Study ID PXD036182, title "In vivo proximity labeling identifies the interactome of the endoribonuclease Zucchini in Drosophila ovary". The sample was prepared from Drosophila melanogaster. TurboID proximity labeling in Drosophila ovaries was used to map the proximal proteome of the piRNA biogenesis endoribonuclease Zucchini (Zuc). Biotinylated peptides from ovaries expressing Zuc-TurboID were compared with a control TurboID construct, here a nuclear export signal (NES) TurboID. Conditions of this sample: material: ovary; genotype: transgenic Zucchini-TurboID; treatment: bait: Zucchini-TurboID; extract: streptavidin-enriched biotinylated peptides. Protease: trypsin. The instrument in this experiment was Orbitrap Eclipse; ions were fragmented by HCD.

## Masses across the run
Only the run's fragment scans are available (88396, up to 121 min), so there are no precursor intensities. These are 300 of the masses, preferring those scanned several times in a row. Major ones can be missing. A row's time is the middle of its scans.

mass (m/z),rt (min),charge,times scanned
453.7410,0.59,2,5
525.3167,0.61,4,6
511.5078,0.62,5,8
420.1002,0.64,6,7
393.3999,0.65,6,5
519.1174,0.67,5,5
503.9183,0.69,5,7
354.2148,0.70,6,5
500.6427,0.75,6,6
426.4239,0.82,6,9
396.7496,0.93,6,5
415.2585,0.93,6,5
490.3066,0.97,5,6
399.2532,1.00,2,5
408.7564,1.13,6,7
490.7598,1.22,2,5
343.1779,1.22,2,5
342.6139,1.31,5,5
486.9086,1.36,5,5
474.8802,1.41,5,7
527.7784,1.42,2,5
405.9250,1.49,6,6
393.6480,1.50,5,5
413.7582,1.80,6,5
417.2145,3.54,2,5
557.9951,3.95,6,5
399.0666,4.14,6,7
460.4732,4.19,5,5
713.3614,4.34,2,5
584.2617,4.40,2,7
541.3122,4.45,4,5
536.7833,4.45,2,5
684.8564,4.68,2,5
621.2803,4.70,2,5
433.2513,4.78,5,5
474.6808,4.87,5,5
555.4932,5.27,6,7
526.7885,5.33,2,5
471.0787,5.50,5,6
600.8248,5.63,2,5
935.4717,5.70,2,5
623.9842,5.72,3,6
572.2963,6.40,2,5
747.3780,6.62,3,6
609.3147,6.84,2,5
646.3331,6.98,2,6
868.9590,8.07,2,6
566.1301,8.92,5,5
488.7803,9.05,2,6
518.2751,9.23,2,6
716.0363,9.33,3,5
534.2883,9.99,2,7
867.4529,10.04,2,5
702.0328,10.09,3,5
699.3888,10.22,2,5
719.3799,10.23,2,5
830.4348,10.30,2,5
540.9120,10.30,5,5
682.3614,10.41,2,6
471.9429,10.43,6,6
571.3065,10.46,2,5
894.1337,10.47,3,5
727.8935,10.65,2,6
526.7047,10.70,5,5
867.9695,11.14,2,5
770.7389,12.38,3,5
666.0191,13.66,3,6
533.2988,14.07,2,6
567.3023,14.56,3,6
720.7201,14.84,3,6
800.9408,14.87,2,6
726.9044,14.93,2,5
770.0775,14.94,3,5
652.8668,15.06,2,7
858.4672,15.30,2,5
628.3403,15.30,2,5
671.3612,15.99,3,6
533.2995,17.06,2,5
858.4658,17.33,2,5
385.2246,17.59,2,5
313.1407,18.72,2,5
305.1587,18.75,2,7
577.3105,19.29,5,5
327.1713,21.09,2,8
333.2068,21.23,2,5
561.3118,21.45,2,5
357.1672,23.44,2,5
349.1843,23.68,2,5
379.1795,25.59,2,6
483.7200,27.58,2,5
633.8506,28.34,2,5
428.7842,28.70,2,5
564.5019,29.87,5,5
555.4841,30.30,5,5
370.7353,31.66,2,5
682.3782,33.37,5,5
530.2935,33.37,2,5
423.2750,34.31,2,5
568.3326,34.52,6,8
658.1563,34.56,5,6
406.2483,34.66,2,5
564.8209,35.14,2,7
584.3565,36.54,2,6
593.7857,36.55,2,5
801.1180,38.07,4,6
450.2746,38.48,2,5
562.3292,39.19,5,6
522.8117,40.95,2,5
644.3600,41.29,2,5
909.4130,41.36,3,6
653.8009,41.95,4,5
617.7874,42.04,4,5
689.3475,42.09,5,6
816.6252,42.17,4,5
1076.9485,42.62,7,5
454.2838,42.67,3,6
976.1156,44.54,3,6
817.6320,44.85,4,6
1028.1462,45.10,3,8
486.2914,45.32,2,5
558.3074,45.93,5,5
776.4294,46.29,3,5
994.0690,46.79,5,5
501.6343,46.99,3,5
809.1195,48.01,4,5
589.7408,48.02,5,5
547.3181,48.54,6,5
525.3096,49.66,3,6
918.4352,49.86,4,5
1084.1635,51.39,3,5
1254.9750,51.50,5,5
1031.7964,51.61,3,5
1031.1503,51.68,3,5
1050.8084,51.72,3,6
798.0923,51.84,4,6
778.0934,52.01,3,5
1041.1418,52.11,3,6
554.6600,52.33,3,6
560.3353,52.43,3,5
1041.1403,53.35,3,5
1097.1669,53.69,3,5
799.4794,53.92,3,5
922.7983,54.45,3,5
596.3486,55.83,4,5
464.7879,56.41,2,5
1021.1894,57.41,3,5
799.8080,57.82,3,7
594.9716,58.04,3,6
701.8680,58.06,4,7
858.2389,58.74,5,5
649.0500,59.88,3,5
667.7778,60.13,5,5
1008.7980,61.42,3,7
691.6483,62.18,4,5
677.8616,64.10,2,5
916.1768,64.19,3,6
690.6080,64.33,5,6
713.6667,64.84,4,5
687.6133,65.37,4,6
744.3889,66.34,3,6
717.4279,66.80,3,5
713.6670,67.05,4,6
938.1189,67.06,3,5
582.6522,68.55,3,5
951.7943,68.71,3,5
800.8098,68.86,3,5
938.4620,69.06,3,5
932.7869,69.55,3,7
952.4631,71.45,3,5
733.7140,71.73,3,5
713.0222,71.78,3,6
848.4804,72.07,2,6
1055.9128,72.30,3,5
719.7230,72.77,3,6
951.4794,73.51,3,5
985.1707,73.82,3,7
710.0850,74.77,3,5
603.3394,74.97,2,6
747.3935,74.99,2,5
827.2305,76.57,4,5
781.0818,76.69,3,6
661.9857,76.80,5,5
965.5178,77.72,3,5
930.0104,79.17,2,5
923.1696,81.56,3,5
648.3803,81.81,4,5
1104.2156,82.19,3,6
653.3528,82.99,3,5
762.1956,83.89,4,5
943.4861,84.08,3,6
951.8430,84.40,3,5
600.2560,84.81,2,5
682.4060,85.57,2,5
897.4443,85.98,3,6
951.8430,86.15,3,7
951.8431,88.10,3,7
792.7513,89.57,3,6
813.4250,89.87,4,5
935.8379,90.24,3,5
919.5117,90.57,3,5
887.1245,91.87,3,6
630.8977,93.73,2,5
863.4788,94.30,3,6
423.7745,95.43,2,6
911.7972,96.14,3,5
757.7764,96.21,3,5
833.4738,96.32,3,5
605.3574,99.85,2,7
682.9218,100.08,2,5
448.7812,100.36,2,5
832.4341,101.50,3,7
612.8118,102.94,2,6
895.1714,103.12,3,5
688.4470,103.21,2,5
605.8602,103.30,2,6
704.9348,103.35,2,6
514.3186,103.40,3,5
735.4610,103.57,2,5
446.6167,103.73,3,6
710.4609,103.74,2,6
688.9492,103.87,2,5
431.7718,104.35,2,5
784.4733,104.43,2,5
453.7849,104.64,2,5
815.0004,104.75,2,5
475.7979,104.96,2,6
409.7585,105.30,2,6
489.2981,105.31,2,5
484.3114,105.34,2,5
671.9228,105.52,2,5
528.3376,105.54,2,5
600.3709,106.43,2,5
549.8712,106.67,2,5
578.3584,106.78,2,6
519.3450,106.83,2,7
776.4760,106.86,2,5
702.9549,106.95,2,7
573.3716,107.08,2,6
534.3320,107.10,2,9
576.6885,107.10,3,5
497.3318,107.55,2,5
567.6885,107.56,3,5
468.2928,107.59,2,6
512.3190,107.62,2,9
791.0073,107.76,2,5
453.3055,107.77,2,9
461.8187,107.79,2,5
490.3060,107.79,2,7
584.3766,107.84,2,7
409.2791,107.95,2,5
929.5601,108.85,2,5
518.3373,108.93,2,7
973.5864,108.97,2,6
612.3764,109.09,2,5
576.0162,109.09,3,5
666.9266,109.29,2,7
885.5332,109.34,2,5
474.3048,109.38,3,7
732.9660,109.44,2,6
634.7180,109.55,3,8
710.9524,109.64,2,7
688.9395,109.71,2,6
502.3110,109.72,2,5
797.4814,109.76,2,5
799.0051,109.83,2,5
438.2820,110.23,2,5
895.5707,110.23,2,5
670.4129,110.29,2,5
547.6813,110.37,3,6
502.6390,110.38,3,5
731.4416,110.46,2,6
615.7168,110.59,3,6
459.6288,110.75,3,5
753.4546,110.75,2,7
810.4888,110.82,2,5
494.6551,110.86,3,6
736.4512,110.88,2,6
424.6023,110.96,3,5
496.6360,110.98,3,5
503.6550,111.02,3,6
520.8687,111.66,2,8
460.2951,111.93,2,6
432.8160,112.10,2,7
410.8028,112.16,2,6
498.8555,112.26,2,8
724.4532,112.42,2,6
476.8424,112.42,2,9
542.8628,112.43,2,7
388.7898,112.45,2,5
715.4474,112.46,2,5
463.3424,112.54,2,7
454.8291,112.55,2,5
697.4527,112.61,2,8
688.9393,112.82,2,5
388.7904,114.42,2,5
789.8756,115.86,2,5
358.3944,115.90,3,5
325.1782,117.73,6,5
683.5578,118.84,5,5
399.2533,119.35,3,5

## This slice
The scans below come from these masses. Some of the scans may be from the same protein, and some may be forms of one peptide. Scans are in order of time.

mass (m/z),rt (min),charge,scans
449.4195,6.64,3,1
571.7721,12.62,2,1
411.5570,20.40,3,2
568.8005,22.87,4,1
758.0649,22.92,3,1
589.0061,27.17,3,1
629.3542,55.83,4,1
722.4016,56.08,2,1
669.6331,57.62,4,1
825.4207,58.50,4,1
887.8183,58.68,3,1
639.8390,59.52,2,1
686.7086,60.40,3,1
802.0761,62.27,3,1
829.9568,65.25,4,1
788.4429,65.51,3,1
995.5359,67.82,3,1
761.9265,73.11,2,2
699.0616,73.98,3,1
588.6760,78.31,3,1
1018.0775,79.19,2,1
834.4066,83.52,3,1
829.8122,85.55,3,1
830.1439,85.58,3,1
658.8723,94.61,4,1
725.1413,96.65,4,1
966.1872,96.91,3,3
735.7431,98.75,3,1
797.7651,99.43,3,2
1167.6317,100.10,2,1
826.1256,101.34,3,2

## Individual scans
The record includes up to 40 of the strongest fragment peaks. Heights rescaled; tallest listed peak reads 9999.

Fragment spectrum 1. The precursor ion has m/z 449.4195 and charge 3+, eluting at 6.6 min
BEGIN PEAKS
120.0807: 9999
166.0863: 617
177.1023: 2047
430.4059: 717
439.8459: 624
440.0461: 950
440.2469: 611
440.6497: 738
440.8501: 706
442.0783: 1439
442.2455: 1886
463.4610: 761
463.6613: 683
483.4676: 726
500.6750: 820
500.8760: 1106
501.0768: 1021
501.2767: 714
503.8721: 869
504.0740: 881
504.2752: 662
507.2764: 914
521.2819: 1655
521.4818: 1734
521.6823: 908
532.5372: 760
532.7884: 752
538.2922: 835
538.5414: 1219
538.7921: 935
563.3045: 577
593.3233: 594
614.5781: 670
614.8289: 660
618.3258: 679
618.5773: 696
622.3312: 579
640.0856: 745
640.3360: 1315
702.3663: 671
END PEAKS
Annotation: none
Top hit: none found

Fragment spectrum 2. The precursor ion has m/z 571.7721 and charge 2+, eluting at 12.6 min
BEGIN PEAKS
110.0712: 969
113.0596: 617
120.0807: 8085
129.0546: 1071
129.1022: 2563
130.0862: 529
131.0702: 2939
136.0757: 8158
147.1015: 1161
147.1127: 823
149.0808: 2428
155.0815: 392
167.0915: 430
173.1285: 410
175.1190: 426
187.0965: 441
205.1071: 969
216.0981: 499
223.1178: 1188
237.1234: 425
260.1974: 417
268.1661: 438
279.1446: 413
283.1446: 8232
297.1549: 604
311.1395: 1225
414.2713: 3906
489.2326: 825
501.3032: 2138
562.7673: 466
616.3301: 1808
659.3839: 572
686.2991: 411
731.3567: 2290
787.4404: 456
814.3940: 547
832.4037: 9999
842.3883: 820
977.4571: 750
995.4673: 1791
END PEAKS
Annotation: F immonium = 120.0807, y1-H2O = 129.1022, y1-NH3 = 130.0862, Y immonium = 136.0757, y1 = 147.1127, int. PG = 155.0815, y2 = 260.1974, int. PGI = 268.1661, a2 = 283.1446, b2 = 311.1395, y4 = 414.2713, y9-H2O^2+ = 489.2326, y5 = 501.3032, parent-H2O^2+ = 562.7673, y6 = 616.3301, y7 = 731.3567, y8-H2O = 814.3940, y8 = 832.4037, y9-H2O = 977.4571, y9 = 995.4673
Top hit: FYTDDSPGIK - firm, 99%
Protein: Protein transport protein Sec61 subunit beta (Sec61beta, Q7JZN0)

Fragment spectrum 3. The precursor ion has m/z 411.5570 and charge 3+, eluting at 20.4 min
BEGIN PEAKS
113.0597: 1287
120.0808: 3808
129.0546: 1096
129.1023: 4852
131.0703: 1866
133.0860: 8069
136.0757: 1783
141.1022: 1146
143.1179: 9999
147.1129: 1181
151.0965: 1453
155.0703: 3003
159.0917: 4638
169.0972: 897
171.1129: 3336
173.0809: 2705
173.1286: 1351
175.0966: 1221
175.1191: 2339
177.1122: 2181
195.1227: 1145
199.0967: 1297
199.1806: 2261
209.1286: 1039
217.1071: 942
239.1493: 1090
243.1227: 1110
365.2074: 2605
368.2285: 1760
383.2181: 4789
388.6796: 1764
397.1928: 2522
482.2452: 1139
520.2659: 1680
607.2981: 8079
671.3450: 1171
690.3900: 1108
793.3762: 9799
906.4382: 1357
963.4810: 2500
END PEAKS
Annotation: none
Top hit: none found

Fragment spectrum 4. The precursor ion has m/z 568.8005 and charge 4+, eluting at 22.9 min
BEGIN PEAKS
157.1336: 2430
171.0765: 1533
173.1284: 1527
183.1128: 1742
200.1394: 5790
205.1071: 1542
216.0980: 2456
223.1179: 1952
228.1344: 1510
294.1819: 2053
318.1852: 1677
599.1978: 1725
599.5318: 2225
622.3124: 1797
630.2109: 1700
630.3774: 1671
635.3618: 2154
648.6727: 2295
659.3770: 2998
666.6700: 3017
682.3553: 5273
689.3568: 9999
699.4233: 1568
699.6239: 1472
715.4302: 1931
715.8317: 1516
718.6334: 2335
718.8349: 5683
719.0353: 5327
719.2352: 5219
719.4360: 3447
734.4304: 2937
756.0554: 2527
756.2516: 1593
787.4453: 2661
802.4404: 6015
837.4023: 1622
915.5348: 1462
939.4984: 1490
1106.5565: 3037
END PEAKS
Annotation: a2 = 200.1394, b2 = 228.1344, y18^3+ = 648.6727, y19^3+ = 682.3553, y6 = 689.3568, y7 = 802.4404, y8 = 939.4984
Top hit: NLTGTARYASINAHLGIEQSR - good, 90%
Protein: Casein kinase I isoform alpha (CkIalpha, P54367)

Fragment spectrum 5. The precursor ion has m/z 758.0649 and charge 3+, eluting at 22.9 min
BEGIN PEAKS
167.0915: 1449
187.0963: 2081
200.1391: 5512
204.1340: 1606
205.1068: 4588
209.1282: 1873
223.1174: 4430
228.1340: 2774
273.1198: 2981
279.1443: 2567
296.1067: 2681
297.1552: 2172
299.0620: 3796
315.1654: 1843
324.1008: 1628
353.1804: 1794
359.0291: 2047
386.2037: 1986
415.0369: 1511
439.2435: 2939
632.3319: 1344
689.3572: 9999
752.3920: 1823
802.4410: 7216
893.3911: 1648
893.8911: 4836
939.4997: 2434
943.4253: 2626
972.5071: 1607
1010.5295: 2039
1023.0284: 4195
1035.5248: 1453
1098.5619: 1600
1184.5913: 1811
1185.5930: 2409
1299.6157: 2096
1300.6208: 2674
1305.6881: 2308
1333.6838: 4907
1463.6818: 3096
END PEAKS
The same neutral mass as scan 4, in a different charge state and at about the same time. Recurring here: that scan's b2, y6, y7 and y8.
Annotation: y3-NH3^2+ = 187.0963, a2 = 200.1391, b2 = 228.1340, int. SIN-H2O = 297.1552, int. SIN = 315.1654, b4 = 386.2037, y5 = 632.3319, y6 = 689.3572, parent-NH3^3+ = 752.3920, y7 = 802.4410, y8 = 939.4997, y18^2+ = 972.5071, y9 = 1010.5295, y19^2+ = 1023.0284, b10 = 1035.5248, a13 = 1305.6881, b13 = 1333.6838
Top hit: NLTGTARYASINAHLGIEQSR - good, 90%
Protein: Casein kinase I isoform alpha (CkIalpha, P54367)

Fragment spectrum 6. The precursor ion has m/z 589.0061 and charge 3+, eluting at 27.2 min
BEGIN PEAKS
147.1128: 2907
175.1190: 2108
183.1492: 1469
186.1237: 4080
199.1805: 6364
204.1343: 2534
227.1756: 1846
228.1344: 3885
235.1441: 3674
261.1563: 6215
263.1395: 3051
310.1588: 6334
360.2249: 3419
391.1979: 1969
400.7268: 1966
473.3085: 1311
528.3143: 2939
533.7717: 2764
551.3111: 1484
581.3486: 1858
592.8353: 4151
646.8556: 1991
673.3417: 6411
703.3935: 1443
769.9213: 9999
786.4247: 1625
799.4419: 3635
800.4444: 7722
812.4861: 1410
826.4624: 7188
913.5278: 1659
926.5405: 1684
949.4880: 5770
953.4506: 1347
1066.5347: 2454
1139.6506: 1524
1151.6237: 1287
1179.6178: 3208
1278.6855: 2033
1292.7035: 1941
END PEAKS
Annotation: y1 = 147.1128, y2-H2O = 186.1237, a2 = 199.1805, y2 = 204.1343, b2 = 227.1756, y3 = 261.1563, y4 = 360.2249, y5 = 473.3085, y10^2+ = 528.3143, y13^3+ = 551.3111, b3 = 581.3486, y11^2+ = 592.8353, b9^2+ = 646.8556, b10^2+ = 703.3935, y12^2+ = 769.9213, y8 = 812.4861, y13^2+ = 826.4624, a8 = 1151.6237, b8 = 1179.6178, b9 = 1292.7035
Top hit: ILK[Biotin]ESRPEIIVGGK - good, 90%
Protein: Casein kinase I isoform alpha (CkIalpha, P54367)

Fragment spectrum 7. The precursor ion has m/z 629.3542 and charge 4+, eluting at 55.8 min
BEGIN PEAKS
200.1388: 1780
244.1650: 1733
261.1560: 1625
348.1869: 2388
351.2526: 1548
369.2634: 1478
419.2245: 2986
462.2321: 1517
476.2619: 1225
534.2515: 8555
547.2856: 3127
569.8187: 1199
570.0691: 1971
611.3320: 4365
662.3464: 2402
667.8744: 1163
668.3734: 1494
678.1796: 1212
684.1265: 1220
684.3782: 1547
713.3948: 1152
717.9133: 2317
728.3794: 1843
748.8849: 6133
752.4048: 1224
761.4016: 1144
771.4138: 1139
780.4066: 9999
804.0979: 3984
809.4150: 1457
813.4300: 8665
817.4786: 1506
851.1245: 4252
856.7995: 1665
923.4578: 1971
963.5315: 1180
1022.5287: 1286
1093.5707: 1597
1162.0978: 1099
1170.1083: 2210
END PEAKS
Annotation: b4 = 476.2619, y13^2+ = 717.9133, b6 = 752.4048, y15^2+ = 817.4786, y17^2+ = 963.5315
Top hit: HPQLLYEAKLYRILSGGVGFPR - tentative, 60%
Protein: Casein kinase I isoform alpha (CkIalpha, P54367), if the peptide is right

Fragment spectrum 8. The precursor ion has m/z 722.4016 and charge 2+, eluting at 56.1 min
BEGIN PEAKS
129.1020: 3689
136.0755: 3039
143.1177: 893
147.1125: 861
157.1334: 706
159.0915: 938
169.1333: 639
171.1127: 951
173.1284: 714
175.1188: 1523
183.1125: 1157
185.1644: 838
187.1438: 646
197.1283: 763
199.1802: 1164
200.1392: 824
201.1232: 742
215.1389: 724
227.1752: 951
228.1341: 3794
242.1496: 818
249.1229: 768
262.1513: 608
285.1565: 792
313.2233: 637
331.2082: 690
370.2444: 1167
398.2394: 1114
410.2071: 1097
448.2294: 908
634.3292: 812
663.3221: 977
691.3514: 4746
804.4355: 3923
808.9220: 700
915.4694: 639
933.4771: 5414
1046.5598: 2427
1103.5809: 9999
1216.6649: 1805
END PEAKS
Annotation: K(ac) immonium = 143.1177, y1 = 175.1188, a2 = 200.1392, b2 = 228.1341, y2 = 262.1513, int. NIG = 285.1565, a3 = 313.2233, a4 = 370.2444, b4 = 398.2394, y8 = 1046.5598, y9 = 1103.5809, y10 = 1216.6649
Top hit: INIGFPQLK[Acetyl]ESR - good, 85%
Protein: Large ribosomal subunit protein mL38 (mRpL38, Q9VY48)

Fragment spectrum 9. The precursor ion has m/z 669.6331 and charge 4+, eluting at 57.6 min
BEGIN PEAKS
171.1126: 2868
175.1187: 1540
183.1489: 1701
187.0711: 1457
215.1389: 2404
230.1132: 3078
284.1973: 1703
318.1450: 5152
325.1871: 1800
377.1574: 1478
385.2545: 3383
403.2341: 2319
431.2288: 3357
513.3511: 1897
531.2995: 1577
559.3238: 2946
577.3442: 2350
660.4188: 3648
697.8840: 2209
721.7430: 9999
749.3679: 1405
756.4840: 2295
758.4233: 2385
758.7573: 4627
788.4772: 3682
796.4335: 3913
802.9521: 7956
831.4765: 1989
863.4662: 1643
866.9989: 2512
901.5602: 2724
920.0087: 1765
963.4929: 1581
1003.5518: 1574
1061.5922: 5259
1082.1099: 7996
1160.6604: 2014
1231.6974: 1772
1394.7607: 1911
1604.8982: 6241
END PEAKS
Annotation: b2 = 171.1126, y1 = 175.1187, int. IT = 215.1389, int. TQ = 230.1132, b3 = 284.1973, int. PGY = 318.1450, y3 = 385.2545, int. PGYL = 431.2288, y4 = 513.3511, y8^2+ = 531.2995, int. PGYLK = 559.3238, y5 = 660.4188, y11^2+ = 697.8840, y18^3+ = 721.7430, y6 = 788.4772, y13^2+ = 802.9521, y14^2+ = 866.9989, y7 = 901.5602, y8 = 1061.5922, y18^2+ = 1082.1099, y9 = 1160.6604, y10 = 1231.6974, y11 = 1394.7607, y13 = 1604.8982
Top hit: GIITQPGYLKPIYAVC[Carbamidomethyl]LQFKPIR - firm, 99%
Protein: Eukaryotic translation elongation factor, selenocysteine-specific (eEFSec, Q9W2H0)

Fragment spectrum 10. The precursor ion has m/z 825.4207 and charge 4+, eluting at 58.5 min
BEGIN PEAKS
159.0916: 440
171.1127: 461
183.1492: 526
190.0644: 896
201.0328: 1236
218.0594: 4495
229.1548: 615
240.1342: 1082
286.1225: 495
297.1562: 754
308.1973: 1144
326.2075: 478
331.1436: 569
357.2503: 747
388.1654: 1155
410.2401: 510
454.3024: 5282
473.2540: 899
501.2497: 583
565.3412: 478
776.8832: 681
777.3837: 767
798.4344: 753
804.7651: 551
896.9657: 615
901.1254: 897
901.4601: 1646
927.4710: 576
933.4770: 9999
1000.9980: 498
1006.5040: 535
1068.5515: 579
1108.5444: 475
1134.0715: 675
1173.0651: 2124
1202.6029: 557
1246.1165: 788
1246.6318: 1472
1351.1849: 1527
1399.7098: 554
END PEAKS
Annotation: int. IG = 171.1127, a2 = 190.0644, b2 = 218.0594, int. LPP = 308.1973, b3 = 331.1436, y3 = 357.2503, b4 = 388.1654, y4 = 454.3024, a5 = 473.2540, b5 = 501.2497, y7 = 798.4344, y15^2+ = 896.9657, y23^3+ = 901.1254, y23^3+ 13C = 901.4601, y24^3+ = 933.4770, y18^2+ = 1068.5515, y19^2+ = 1134.0715, y20^2+ = 1202.6029, y21^2+ = 1246.1165, y23^2+ = 1351.1849, y24^2+ = 1399.7098
Top hit: GC[Carbamidomethyl]IGLPPISHMTLEQRFDFSTITNEPPLK - good, 90%
Protein: Inositol-3-phosphate synthase (Inos, O97477)

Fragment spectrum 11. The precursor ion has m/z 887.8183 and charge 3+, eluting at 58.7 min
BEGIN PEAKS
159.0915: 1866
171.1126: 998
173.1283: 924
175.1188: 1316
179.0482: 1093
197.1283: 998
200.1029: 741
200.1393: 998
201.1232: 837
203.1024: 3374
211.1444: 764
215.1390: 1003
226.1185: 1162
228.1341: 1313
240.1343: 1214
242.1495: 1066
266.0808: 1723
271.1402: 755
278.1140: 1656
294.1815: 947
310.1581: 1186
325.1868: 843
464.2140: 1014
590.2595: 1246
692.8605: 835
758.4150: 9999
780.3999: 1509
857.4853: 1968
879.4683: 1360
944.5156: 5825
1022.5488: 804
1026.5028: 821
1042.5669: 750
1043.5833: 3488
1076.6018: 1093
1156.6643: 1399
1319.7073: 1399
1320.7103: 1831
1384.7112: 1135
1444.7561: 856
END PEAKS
Annotation: int. IS-CO = 173.1283, y1 = 175.1188, int. VP = 197.1283, int. AQ = 200.1029, int. IS = 201.1232, int. TL = 215.1390, int. QI = 242.1495, b4 = 464.2140, y7 = 758.4150, y8 = 857.4853, y9 = 944.5156, b20-H2O^2+ = 1042.5669, y10 = 1043.5833, y11 = 1156.6643, y14 = 1444.7561
Top hit: YTAQISLKQALC[Carbamidomethyl]GALVSVPTLQGSR - good, 90%
Protein: DnaJ protein homolog 1 (DnaJ-1, Q24133)

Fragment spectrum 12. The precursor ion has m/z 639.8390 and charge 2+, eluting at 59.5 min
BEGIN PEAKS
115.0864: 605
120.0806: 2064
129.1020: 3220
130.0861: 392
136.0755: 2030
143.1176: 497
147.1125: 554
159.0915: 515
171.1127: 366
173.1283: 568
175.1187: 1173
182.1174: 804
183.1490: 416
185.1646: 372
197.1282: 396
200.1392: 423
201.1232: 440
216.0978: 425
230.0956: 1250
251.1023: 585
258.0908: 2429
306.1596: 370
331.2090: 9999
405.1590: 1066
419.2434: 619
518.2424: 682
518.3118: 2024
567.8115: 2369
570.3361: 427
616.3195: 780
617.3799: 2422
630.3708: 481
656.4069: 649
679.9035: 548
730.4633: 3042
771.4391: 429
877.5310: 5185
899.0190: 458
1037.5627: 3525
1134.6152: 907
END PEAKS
Annotation: F immonium = 120.0806, y1 = 175.1187, int. PC[Carbamidomethyl]-CO = 230.0956, int. PC[Carbamidomethyl] = 258.0908, y2 = 306.1596, int. PC[Carbamidomethyl]F = 405.1590, y3 = 419.2434, int. PC[Carbamidomethyl]FL = 518.2424, y4 = 518.3118, y9^2+ = 567.8115, y5 = 617.3799, y6 = 730.4633, y7 = 877.5310, y8 = 1037.5627, y9 = 1134.6152
Top hit: GSPC[Carbamidomethyl]FLVVIMR - firm, 99%
Protein: Anaphase-promoting complex subunit 4 (APC4, Q95R47)

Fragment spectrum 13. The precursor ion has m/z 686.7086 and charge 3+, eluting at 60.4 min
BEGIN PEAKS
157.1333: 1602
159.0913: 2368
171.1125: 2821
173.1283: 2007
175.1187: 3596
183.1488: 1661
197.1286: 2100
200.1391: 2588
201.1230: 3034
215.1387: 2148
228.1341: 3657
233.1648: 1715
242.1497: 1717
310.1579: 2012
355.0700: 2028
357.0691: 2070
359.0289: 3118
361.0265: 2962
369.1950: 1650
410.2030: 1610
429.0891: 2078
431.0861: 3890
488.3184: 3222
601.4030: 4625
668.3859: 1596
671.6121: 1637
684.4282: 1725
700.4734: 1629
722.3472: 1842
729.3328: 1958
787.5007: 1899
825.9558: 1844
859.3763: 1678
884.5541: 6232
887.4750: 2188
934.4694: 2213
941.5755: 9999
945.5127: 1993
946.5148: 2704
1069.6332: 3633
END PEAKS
Annotation: int. TV-CO = 173.1283, y1 = 175.1187, int. IT-H2O = 197.1286, a2 = 200.1391, int. TV = 201.1230, int. IT = 215.1387, b2 = 228.1341, int. LQ = 242.1497, y4 = 488.3184, y5 = 601.4030, y6 = 700.4734, b7 = 729.3328, y7 = 787.5007, b8-NH3 = 859.3763, y8 = 884.5541, y9 = 941.5755, y10 = 1069.6332
Top hit: VQGNMQAFLQGPSVLITVR - firm, 99%
Protein: Ubiquitin-protein ligase E3C (Dmel\CG3356, Q9W196)

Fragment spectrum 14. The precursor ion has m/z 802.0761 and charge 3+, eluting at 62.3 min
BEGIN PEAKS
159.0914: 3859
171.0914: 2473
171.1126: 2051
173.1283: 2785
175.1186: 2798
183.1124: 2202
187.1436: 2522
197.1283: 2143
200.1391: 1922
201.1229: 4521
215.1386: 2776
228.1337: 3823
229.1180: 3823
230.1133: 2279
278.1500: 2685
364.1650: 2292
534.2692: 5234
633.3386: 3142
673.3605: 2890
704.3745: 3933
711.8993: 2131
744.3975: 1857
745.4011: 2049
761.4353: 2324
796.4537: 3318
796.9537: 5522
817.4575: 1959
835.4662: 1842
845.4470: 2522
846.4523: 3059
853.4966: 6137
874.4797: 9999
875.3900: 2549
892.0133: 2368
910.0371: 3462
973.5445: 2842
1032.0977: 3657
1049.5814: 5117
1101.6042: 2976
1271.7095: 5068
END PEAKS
Annotation: W immonium = 159.0914, b2 = 171.1126, y1 = 175.1186, y6 = 673.3605, y7 = 744.3975, y7 13C = 745.4011, y8 = 845.4470, y8 13C = 846.4523
Top hit: LGVMLVGWGGNN[Deamidated]GSTLTAALEANR selected as M+2 - tentative, 45%; or LGVMLVGWGGN[Deamidated]NGSTLTAALEANR selected as M+2 - speculative, 10%
Protein: Inositol-3-phosphate synthase (Inos, O97477), if the peptide is right

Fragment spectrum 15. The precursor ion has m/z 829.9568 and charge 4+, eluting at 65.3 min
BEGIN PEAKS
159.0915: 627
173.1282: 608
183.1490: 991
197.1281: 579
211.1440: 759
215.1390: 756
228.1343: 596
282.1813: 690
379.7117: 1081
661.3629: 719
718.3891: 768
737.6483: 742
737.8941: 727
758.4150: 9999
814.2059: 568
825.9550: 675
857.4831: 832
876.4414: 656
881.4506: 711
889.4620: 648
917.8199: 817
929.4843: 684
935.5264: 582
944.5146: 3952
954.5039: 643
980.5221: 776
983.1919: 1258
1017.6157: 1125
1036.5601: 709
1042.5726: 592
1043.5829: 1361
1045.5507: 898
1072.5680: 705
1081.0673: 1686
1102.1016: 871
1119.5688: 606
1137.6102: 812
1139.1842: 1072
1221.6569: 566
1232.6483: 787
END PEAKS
Against scan 11, the neutral mass is about 655.37 Da heavier. Recurring here: scan 11's y7, y8, y9 and y10. Shifted by that mass: that scan's b4 to 1119.5688 (b10 here).
Annotation: int. VP = 197.1281, int. TL = 215.1390, y7^2+ = 379.7117, y6 = 661.3629, y7 = 758.4150, y8 = 857.4831, y9 = 944.5146, y10 = 1043.5829, b19^2+ = 1045.5507, b20^2+ = 1081.0673, b10 = 1119.5688, b21^2+ = 1137.6102, b23-H2O^2+ = 1221.6569, b11 = 1232.6483
Top hit: EGIDLKYTAQISLKQALC[Carbamidomethyl]GALVSVPTLQGSR - good, 90%
Protein: DnaJ protein homolog 1 (DnaJ-1, Q24133)

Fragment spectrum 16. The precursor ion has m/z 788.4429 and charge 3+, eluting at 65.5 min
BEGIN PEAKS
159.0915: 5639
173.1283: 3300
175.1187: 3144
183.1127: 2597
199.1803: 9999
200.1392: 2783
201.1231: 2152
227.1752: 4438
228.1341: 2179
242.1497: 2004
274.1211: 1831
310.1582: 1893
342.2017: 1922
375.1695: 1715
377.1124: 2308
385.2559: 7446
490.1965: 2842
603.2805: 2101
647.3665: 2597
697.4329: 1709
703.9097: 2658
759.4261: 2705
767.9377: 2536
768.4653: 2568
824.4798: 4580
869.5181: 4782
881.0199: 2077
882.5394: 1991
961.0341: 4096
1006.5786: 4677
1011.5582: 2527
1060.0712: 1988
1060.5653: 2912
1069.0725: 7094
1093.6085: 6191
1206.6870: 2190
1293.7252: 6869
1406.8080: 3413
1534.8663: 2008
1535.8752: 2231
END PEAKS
Annotation: int. LS-CO = 173.1283, y1 = 175.1187, int. LS-H2O = 183.1127, a2 = 199.1803, int. LS = 201.1231, b2 = 227.1752, int. LQ = 242.1497, int. C[Carbamidomethyl]L = 274.1211, b3 = 342.2017, int. TC[Carbamidomethyl]L = 375.1695, int. DTC[Carbamidomethyl] = 377.1124, y3 = 385.2559, int. LDTC[Carbamidomethyl] = 490.1965, b5 = 603.2805, y12^2+ = 647.3665, y6 = 697.4329, y13^2+ = 703.9097, y14-NH3^2+ = 759.4261, y14^2+ = 767.9377, y7 = 768.4653, y15^2+ = 824.4798, y8 = 869.5181, y16^2+ = 881.0199, y17^2+ = 961.0341, y9 = 1006.5786, y18^2+ = 1011.5582, y19-H2O^2+ = 1060.0712, y19-NH3^2+ = 1060.5653, y19^2+ = 1069.0725, y10 = 1093.6085, y11 = 1206.6870, y12 = 1293.7252, y13 = 1406.8080, y14 = 1534.8663, y14 13C = 1535.8752
Top hit: LLDTC[Carbamidomethyl]LLQLSLSHTAQAIPLR - firm, 99%
Protein: Ubiquitin-protein ligase E3C (Dmel\CG3356, Q9W196)

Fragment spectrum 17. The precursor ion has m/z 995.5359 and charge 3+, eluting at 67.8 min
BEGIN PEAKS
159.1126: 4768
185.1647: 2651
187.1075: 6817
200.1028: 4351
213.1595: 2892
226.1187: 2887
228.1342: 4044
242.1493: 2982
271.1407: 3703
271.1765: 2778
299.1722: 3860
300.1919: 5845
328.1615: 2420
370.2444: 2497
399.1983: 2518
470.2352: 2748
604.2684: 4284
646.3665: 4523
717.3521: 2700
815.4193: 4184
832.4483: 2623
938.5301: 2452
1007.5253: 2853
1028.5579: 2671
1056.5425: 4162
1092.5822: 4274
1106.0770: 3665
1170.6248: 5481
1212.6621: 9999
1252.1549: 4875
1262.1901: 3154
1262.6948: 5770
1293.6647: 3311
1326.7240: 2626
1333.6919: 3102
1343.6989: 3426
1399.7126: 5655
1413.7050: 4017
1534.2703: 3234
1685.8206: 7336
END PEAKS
Annotation: a2 = 159.1126, b2 = 187.1075, int. VGA = 228.1342, int. AGI = 242.1493, int. GAGI = 299.1722, b3 = 300.1919, int. AGIK = 370.2444, int. LGNN = 399.1983, y6 = 604.2684, y7 = 717.3521, y21^2+ = 1056.5425, y22^2+ = 1106.0770, y25^2+ = 1293.6647, y16 = 1685.8206
Top hit: SVLVDFLVGAGIKPVSIASYNHLGNNDGK - good, 90%
Protein: Inositol-3-phosphate synthase (Inos, O97477)

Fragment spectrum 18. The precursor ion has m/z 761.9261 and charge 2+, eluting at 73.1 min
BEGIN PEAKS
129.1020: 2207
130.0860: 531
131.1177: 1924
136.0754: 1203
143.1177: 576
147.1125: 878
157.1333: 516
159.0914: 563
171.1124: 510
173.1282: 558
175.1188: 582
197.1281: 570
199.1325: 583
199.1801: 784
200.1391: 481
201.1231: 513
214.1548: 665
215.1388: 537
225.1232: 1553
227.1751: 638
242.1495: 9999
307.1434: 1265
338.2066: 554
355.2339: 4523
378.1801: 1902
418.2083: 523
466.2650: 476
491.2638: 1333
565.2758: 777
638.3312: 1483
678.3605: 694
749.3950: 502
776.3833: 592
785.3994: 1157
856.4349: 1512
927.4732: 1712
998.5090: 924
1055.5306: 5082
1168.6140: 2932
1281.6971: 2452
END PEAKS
Annotation: y1-H2O = 129.1020, y1-NH3 = 130.0860, int. LG-CO = 143.1177, y1 = 147.1125, int. LG = 171.1124, int. LL-CO = 199.1801, a2 = 214.1548, b2-NH3 = 225.1232, int. LL = 227.1751, b2 = 242.1495, y2 = 307.1434, b3-NH3 = 338.2066, b3 = 355.2339, y3 = 378.1801, y4 = 491.2638, y5 = 638.3312, y6 = 785.3994, y7 = 856.4349, y8 = 927.4732, y9 = 998.5090, y10 = 1055.5306, y11 = 1168.6140, y12 = 1281.6971
Top hit: LQLLGAAAFFIAC[Carbamidomethyl]K - firm, 99%
Protein: G2/mitotic-specific cyclin-B3 (CycB3, Q9I7I0)

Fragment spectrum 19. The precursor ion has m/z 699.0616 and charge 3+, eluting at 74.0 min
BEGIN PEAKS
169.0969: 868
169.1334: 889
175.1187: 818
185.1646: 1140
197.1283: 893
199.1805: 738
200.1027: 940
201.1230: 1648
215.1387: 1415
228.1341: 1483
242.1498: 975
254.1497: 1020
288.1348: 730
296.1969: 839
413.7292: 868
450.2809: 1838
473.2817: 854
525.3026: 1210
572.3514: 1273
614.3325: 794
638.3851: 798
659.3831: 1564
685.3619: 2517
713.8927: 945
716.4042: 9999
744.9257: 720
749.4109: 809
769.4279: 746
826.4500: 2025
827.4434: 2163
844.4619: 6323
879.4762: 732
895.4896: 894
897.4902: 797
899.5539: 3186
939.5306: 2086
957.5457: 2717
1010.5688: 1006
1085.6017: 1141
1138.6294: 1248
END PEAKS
Annotation: int. PV-CO = 169.1334, y1 = 175.1187, int. PV = 197.1283, int. AQ = 200.1027, int. VT = 201.1230, int. IN = 228.1341, int. QL = 242.1498, b3 = 254.1497, y8-H2O^2+ = 413.7292, b6 = 525.3026, y5 = 572.3514, b7 = 638.3851, y6 = 659.3831, y7 = 716.4042, b8 = 769.4279, b9 = 826.4500, y8-NH3 = 827.4434, y8 = 844.4619, b10 = 939.5306, y9 = 957.5457, b11 = 1010.5688, y10 = 1085.6017, b12 = 1138.6294
Top hit: GPVTGLIMGLAQLQGSGINLR - firm, 99%
Protein: Autophagy-related protein 2 (Atg2, Q9VZX7)

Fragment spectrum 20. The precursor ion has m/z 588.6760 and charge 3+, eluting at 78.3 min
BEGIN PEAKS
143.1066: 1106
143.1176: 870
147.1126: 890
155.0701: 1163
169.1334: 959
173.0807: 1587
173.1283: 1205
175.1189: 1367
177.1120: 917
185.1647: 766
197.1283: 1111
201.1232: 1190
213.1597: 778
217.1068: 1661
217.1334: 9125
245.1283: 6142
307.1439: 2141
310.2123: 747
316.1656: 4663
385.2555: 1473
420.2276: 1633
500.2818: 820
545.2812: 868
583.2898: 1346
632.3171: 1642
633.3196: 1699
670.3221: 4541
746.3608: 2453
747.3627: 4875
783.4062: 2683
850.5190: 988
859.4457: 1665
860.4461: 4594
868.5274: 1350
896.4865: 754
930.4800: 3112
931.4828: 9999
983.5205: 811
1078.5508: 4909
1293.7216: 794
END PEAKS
Annotation: y1 = 147.1126, a2 = 169.1334, b2 = 197.1283, y2 = 307.1439, int. PVL = 310.2123, y3 = 420.2276, y4 = 583.2898, y5 = 670.3221, y6 = 783.4062, b8-H2O = 850.5190, b8 = 868.5274, y7 = 896.4865, y8 = 983.5205
Top hit: VPFKPVLSLLSYLC[Carbamidomethyl]K - firm, 99%
Protein: Inositol-3-phosphate synthase (Inos, O97477)

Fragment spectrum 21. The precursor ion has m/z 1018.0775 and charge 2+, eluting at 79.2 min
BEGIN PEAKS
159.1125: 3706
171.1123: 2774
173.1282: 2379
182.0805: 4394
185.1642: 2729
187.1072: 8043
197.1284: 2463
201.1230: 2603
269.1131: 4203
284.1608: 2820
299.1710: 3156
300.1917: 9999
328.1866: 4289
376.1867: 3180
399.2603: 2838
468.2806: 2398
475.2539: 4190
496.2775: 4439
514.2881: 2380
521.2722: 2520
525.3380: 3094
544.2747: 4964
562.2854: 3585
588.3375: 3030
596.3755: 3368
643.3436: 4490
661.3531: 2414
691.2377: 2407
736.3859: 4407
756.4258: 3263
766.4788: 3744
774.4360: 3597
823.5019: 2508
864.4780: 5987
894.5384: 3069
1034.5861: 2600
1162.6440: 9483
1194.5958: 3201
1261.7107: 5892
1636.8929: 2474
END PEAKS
Relative to scan 17, the neutral mass is about 949.45 Da lighter. Shared peaks include scan 17's b2 and b3. Shifted by that mass: scan 17's y16 to 736.3859 (y7 here).
Annotation: a2 = 159.1125, int. GI = 171.1123, int. SI-CO = 173.1282, y1 = 182.0805, b2 = 187.1072, int. PV = 197.1284, int. SI = 201.1230, y2 = 269.1131, int. PVS = 284.1608, int. GAGI = 299.1710, b3 = 300.1917, int. LVD = 328.1866, int. DFL = 376.1867, b4 = 399.2603, int. PVSIA = 468.2806, int. LVDF = 475.2539, b5-H2O = 496.2775, b5 = 514.2881, b6-H2O = 643.3436, b6 = 661.3531, y7 = 736.3859, b7-H2O = 756.4258, b7 = 774.4360, y8 = 864.4780, y10 = 1034.5861, y12 = 1162.6440, y13 = 1261.7107, y16 = 1636.8929
Top hit: SVLVDFLVGAGIKPVSIASY - firm, 99%
Protein: Inositol-3-phosphate synthase (Inos, O97477)

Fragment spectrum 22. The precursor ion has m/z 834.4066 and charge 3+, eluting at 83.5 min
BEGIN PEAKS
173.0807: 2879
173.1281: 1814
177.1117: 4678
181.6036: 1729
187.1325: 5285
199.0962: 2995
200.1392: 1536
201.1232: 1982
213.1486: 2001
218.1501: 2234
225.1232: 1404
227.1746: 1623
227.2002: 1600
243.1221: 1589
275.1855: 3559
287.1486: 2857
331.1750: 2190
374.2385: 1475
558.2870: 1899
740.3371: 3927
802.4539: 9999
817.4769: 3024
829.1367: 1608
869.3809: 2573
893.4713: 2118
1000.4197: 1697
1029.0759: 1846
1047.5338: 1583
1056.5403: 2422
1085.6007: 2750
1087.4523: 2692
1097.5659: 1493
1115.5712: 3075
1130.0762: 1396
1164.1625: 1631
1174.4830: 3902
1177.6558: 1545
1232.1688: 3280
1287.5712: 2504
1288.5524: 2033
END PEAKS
Annotation: y6 = 740.3371, y7 = 869.3809, b9-H2O = 893.4713, y8 = 1000.4197, y9 = 1087.4523, b11-H2O = 1097.5659, b11 = 1115.5712, y10 = 1174.4830, y11 = 1287.5712
Top hit: QPSLADLSVFGVLSSMEGC[Carbamidomethyl]QTFK - good, 90%
Protein: Su(P) protein (mPges2, O77287)

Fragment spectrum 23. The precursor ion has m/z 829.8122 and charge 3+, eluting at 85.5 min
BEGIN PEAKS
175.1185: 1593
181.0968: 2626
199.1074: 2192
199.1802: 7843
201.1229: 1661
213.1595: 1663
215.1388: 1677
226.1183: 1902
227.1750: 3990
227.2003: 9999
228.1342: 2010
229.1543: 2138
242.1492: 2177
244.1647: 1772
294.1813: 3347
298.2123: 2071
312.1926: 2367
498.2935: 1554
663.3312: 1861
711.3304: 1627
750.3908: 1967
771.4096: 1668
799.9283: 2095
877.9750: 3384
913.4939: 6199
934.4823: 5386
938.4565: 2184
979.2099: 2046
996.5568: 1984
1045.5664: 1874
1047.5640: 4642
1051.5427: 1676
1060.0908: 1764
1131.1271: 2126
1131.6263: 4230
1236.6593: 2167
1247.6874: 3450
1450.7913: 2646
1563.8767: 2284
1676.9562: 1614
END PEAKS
Annotation: a2 = 199.1802, b2 = 227.1750, int. GAV = 228.1342, int. LGA = 242.1492, b3 = 298.2123, y7 = 711.3304, y10 = 938.4565, y11 = 1051.5427, y22^2+ = 1060.0908, y24^2+ = 1131.1271, y24^2+ 13C = 1131.6263, y13 = 1236.6593, y15 = 1450.7913, y16 = 1563.8767, y17 = 1676.9562
Top hit: LIAAGANTVIITLGKLGAVFGSADSK - good, 90%
Protein: Ribokinase (Dmel\CG13369, O77425)

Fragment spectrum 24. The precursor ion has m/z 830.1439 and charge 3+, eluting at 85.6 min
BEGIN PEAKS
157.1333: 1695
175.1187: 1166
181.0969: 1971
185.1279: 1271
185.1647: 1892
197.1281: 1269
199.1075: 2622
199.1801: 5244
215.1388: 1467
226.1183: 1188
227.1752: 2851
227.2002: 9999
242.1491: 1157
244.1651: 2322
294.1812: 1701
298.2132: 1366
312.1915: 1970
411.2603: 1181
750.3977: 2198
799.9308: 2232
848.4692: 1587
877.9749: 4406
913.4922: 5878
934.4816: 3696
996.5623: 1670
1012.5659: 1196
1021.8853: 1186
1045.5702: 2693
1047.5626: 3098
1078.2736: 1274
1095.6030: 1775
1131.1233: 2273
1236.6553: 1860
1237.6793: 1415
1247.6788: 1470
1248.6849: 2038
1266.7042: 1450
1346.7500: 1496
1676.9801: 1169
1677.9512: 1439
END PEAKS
Annotation: a2 = 199.1801, b2 = 227.1752, b3 = 298.2132, y23^2+ = 1095.6030, y24^2+ = 1131.1233, y13 = 1236.6553, y17 = 1676.9801
Top hit: LIAAGANTVIITLGKLGAVFGSADSK selected as M+1 - tentative, 60%
Protein: Ribokinase (Dmel\CG13369, O77425), if the peptide is right

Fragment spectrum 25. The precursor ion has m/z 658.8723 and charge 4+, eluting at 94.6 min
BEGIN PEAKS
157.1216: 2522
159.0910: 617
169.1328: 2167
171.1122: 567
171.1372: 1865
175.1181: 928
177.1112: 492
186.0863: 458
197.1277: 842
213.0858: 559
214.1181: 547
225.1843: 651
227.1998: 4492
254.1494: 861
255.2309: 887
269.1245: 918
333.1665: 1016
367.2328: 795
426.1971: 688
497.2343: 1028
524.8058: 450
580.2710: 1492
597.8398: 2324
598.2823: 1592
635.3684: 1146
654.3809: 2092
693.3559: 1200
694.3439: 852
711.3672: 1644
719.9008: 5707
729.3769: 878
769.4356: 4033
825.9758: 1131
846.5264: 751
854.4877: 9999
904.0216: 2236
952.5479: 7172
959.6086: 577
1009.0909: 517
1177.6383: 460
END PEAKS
Annotation: int. PV-CO = 169.1328, int. GL = 171.1122, y1 = 175.1181, int. NA = 186.0863, int. PV = 197.1277, b2-H2O = 213.0858, int. VN = 214.1181, int. PVG = 254.1494, int. LPVG = 367.2328, b4-H2O = 426.1971, b5-H2O = 497.2343, y9^2+ = 597.8398, b6-H2O = 598.2823, y16^3+ = 635.3684, y10^2+ = 654.3809, b7-H2O = 711.3672, y11^2+ = 719.9008, b7 = 729.3769, y12^2+ = 769.4356, y13^2+ = 825.9758, y14^2+ = 854.4877, y15^2+ = 904.0216, y16^2+ = 952.5479, y17^2+ = 1009.0909, b12-NH3 = 1177.6383
Top hit: ETVNATLPVGLVMIFAIQEFKRR - good, 90%
Protein: deoxyribose-phosphate aldolase (Dera, Q7K209)

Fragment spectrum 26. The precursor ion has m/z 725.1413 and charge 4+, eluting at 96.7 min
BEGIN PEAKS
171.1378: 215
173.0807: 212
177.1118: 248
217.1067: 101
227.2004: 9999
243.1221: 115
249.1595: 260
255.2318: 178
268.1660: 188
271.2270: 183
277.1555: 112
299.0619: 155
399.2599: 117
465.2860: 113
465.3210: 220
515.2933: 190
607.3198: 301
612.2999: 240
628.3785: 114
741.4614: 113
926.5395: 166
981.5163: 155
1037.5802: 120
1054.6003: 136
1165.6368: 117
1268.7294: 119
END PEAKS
Annotation: b3-H2O = 268.1660, b4 = 399.2599, y5 = 607.3198, y9 = 981.5163
Top hit: ATLIPGGSEALIYATLSGTVGAFVPFTSR selected as M+1 - tentative, 60%
Protein: Splicing factor 3B subunit 3 (Sf3b3, Q9W0M7), if the peptide is right

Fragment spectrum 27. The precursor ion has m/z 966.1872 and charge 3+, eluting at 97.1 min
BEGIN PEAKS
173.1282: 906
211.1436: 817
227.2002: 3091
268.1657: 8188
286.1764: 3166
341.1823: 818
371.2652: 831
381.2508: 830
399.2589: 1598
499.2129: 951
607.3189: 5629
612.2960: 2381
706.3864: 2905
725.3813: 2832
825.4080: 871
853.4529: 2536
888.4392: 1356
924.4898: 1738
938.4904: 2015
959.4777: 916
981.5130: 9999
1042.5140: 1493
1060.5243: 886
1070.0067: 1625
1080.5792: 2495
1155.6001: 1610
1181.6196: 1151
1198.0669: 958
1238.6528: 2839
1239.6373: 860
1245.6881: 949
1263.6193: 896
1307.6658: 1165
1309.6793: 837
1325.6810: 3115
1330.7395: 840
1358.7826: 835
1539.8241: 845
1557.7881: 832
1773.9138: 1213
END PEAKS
Annotation: int. IP = 211.1436, b3-H2O = 268.1657, b3 = 286.1764, a4 = 371.2652, b4-H2O = 381.2508, b4 = 399.2589, int. PGGSEA = 499.2129, y5 = 607.3189, y6 = 706.3864, y7 = 853.4529, y8 = 924.4898, y9 = 981.5130, y10 = 1080.5792, y11 = 1181.6196, y12 = 1238.6528, y13-H2O = 1307.6658, y13 = 1325.6810, y15 = 1539.8241, y17 = 1773.9138
Top hit: ATLIPGGSEALIYATLSGTVGAFVPFTSR - good, 90%
Protein: Splicing factor 3B subunit 3 (Sf3b3, Q9W0M7)

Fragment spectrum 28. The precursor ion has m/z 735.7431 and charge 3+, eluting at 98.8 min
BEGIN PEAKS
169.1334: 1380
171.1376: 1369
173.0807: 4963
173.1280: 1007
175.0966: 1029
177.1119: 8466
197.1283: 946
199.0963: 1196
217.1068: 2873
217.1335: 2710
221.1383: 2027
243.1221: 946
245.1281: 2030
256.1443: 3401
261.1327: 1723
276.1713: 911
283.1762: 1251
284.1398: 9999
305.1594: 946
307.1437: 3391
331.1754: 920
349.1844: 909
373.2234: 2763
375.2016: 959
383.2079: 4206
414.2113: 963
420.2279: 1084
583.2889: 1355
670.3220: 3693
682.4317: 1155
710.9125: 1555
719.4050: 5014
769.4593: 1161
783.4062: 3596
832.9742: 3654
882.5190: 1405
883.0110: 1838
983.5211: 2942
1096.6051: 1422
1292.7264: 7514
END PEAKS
Compared with scan 20, this peptide measures about 441.20 Da heavier. Shared peaks include scan 20's y2, y3, y4, y5, y6 and y8.
Annotation: y2 = 307.1437, int. PFK = 373.2234, int. PWV = 383.2079, y3 = 420.2279, y4 = 583.2889, y5 = 670.3220, int. PFKPVL = 682.4317, y12^2+ = 710.9125, y6 = 783.4062, y14^2+ = 832.9742, y8 = 983.5211, y9 = 1096.6051, y11 = 1292.7264
Top hit: SAPWVPFKPVLSLLSYLC[Carbamidomethyl]K - firm, 99%
Protein: Inositol-3-phosphate synthase (Inos, O97477)

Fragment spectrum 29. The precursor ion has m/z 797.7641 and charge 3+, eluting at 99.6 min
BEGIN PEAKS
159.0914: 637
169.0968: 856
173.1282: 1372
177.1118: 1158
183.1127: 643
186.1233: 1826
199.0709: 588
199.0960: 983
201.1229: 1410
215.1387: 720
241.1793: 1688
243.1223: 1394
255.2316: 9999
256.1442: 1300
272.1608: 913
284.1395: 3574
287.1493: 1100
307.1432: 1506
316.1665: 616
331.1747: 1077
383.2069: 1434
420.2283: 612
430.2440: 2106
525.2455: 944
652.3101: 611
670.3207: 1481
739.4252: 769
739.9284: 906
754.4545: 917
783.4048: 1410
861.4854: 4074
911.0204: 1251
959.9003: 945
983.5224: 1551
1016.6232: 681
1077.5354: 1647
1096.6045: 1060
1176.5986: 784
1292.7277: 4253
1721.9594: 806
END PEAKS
Compared with scan 28, the neutral mass is about 186.06 Da heavier. The peaks in common include that scan's y2, y3, y6, y8, y9 and y11.
Annotation: W immonium = 159.0914, b2-H2O = 199.0709, y2 = 307.1432, int. PWV = 383.2069, y3 = 420.2283, int. PFK[Carbamidomethyl] = 430.2440, b6-H2O = 652.3101, b6 = 670.3207, y12^2+ = 739.4252, y12^2+ 13C = 739.9284, y6 = 783.4048, b15^2+ = 861.4854, y15^2+ = 911.0204, y8 = 983.5224, y9 = 1096.6045, y11 = 1292.7277, b15 = 1721.9594
Top hit: ESAPWVPFK[Carbamidomethyl]PVLSLLSYLC[Carbamidomethyl]K - good, 90%
Protein: Inositol-3-phosphate synthase (Inos, O97477)

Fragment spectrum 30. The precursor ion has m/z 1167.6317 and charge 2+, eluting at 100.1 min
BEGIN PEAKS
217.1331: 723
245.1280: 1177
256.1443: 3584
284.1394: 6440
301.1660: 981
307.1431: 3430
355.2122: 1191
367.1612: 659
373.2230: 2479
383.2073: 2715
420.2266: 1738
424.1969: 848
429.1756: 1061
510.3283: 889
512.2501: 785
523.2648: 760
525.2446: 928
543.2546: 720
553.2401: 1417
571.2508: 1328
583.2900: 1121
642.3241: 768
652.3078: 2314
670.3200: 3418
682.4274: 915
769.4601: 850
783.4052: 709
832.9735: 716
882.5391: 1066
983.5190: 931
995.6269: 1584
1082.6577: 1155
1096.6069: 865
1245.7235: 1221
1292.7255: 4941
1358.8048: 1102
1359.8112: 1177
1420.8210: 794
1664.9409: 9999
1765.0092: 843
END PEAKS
Against scan 29, the neutral mass is about 57.02 Da lighter. The peaks in common include scan 29's b6, y2, y3, y6, y8, y9 and y11. Shifted by that mass, divided by the ion's charge: scan 29's b15 to 1664.9409, b15^2+ to 832.9735.
Annotation: int. PF-CO = 217.1331, int. PF = 245.1280, int. PW-CO = 256.1443, int. PW = 284.1394, y2 = 307.1431, b4-H2O = 367.1612, int. PFK = 373.2230, int. PWV = 383.2073, y3 = 420.2266, int. PVLSL = 510.3283, a5 = 543.2546, b5-H2O = 553.2401, b5 = 571.2508, y4 = 583.2900, a6 = 642.3241, b6-H2O = 652.3078, b6 = 670.3200, int. PFKPVL = 682.4274, y6 = 783.4052, b15^2+ = 832.9735, y8 = 983.5190, y9 = 1096.6069, y11 = 1292.7255, y12 = 1420.8210, b15 = 1664.9409
Top hit: ESAPWVPFKPVLSLLSYLC[Carbamidomethyl]K - firm, 99%
Protein: Inositol-3-phosphate synthase (Inos, O97477)

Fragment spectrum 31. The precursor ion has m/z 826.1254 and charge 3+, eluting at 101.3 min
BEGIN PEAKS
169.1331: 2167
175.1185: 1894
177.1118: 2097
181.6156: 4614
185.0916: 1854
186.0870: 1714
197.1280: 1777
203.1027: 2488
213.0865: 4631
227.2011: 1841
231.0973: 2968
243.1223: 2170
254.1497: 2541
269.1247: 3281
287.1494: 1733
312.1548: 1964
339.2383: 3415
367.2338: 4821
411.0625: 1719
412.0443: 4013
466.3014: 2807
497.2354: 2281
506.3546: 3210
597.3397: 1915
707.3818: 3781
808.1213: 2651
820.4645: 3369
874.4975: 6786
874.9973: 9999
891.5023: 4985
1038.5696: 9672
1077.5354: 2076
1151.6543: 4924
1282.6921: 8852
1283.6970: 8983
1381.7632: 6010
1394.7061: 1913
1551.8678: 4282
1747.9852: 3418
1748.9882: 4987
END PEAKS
Annotation: int. PV-CO = 169.1331, y1 = 175.1185, int. NA = 186.0870, int. PV = 197.1280, a2 = 203.1027, b2-H2O = 213.0865, b2 = 231.0973, int. PVG = 254.1497, b3-H2O = 312.1548, int. LPVG = 367.2338, int. PVGLV = 466.3014, b5-H2O = 497.2354, int. PVGLVM = 597.3397, y5 = 707.3818, y6 = 820.4645, y15^2+ = 874.4975, y15^2+ 13C = 874.9973, y7 = 891.5023, y8 = 1038.5696, y9 = 1151.6543, y10 = 1282.6921, y10 13C = 1283.6970, y11 = 1381.7632, y13 = 1551.8678, y15 = 1747.9852, y15 13C = 1748.9882
Top hit: ETVNATLPVGLVMIFAIQEFKR - firm, 99%
Protein: deoxyribose-phosphate aldolase (Dera, Q7K209)

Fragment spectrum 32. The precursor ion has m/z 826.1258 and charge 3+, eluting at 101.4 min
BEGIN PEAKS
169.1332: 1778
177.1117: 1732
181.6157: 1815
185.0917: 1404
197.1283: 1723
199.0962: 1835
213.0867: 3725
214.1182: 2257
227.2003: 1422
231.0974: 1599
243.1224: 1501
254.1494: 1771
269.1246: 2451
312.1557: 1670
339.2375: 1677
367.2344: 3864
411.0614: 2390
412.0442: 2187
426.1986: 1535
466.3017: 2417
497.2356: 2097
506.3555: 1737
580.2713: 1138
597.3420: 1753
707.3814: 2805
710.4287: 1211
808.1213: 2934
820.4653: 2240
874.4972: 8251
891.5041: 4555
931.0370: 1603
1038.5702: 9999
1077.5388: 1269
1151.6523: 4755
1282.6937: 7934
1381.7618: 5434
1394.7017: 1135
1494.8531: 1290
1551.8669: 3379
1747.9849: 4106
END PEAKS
Same precursor as scan 31 and at about the same time. The peaks in common include scan 31's y7, y8, y9, y10, y11, y13, y15 and y15^2+.
Annotation: int. PV-CO = 169.1332, int. PV = 197.1283, b2-H2O = 213.0867, int. VN = 214.1182, b2 = 231.0974, int. PVG = 254.1494, b3-H2O = 312.1557, int. LPVG = 367.2344, b4-H2O = 426.1986, int. PVGLV = 466.3017, b5-H2O = 497.2356, int. PVGLVM = 597.3420, y5 = 707.3814, y6 = 820.4653, y15^2+ = 874.4972, y7 = 891.5041, y16^2+ = 931.0370, y8 = 1038.5702, y9 = 1151.6523, y10 = 1282.6937, y11 = 1381.7618, y12 = 1494.8531, y13 = 1551.8669, y15 = 1747.9849
Top hit: ETVNATLPVGLVMIFAIQEFKR - firm, 99%
Protein: deoxyribose-phosphate aldolase (Dera, Q7K209)

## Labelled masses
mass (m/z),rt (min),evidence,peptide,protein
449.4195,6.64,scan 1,unknown,-
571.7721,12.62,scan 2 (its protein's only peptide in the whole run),FYTDDSPGIK,Sec61beta (rests on one peptide)
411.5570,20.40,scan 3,unknown,-
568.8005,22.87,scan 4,NLTGTARYASINAHLGIEQSR,CkIalpha
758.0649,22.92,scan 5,NLTGTARYASINAHLGIEQSR,CkIalpha
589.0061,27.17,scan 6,ILK[Biotin]ESRPEIIVGGK,CkIalpha
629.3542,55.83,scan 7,HPQLLYEAKLYRILSGGVGFPR (uncertain),"CkIalpha, if the peptide is right"
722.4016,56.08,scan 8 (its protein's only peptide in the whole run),INIGFPQLK[Acetyl]ESR,mRpL38 (rests on one peptide)
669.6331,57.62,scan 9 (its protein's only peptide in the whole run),GIITQPGYLKPIYAVC[Carbamidomethyl]LQFKPIR,eEFSec (rests on one peptide)
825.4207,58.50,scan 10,GC[Carbamidomethyl]IGLPPISHMTLEQRFDFSTITNEPPLK,Inos
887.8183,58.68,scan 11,YTAQISLKQALC[Carbamidomethyl]GALVSVPTLQGSR,DnaJ-1
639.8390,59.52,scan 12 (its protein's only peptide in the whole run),GSPC[Carbamidomethyl]FLVVIMR,APC4 (rests on one peptide)
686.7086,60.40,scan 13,VQGNMQAFLQGPSVLITVR,Ubiquitin-protein ligase E3C (Q9W196)
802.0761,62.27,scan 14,LGVMLVGWGGNN[Deamidated]GSTLTAALEANR selected as M+2 (only a guess),"Inos, if the peptide is right"
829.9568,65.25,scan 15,EGIDLKYTAQISLKQALC[Carbamidomethyl]GALVSVPTLQGSR,DnaJ-1
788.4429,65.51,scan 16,LLDTC[Carbamidomethyl]LLQLSLSHTAQAIPLR,Ubiquitin-protein ligase E3C (Q9W196)
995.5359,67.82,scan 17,SVLVDFLVGAGIKPVSIASYNHLGNNDGK,Inos
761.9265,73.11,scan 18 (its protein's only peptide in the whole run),LQLLGAAAFFIAC[Carbamidomethyl]K,CycB3 (rests on one peptide)
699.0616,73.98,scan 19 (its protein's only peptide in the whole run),GPVTGLIMGLAQLQGSGINLR,Atg2 (rests on one peptide)
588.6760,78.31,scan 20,VPFKPVLSLLSYLC[Carbamidomethyl]K,Inos
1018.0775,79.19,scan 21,SVLVDFLVGAGIKPVSIASY,Inos
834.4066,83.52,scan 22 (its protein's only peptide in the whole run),QPSLADLSVFGVLSSMEGC[Carbamidomethyl]QTFK,mPges2 (rests on one peptide)
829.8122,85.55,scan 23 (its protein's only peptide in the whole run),LIAAGANTVIITLGKLGAVFGSADSK,Ribokinase (O77425) (rests on one peptide)
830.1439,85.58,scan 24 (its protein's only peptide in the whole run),LIAAGANTVIITLGKLGAVFGSADSK selected as M+1 (uncertain),"Ribokinase (O77425), if the peptide is right (rests on one peptide)"
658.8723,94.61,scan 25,ETVNATLPVGLVMIFAIQEFKRR,Dera
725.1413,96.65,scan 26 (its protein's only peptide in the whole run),ATLIPGGSEALIYATLSGTVGAFVPFTSR selected as M+1 (uncertain),"Sf3b3, if the peptide is right (rests on one peptide)"
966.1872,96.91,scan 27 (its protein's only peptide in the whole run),ATLIPGGSEALIYATLSGTVGAFVPFTSR,Sf3b3 (rests on one peptide)
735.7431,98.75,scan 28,SAPWVPFKPVLSLLSYLC[Carbamidomethyl]K,Inos
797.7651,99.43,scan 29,ESAPWVPFK[Carbamidomethyl]PVLSLLSYLC[Carbamidomethyl]K,Inos
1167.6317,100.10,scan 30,ESAPWVPFKPVLSLLSYLC[Carbamidomethyl]K,Inos
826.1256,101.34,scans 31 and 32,ETVNATLPVGLVMIFAIQEFKR,Dera

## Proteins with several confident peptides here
- Scans 4, 5 and 6: 2 peptides of Casein kinase I isoform alpha (CkIalpha, P54367). These scans cover residues 6-19 and 183-203 of its 337 residues. Scan 7 may belong here too.
- Scans 10, 17, 20, 21, 28, 29 and 30: 6 peptides of Inositol-3-phosphate synthase (Inos, O97477). These scans cover residues 317-345, 452-471 and 498-526 of its 565 residues. Scan 14 may belong here too.
- Scans 11 and 15: 2 peptides of DnaJ protein homolog 1 (DnaJ-1, Q24133). These scans cover residues 243-273 of its 334 residues.
- Scans 13 and 16: 2 peptides of Ubiquitin-protein ligase E3C (Dmel\CG3356, Q9W196). These scans cover residues 143-163 and 751-769 of its 1122 residues.
- Scans 25, 31 and 32: 2 peptides of deoxyribose-phosphate aldolase (Dera, Q7K209). These scans cover residues 235-257 of its 347 residues.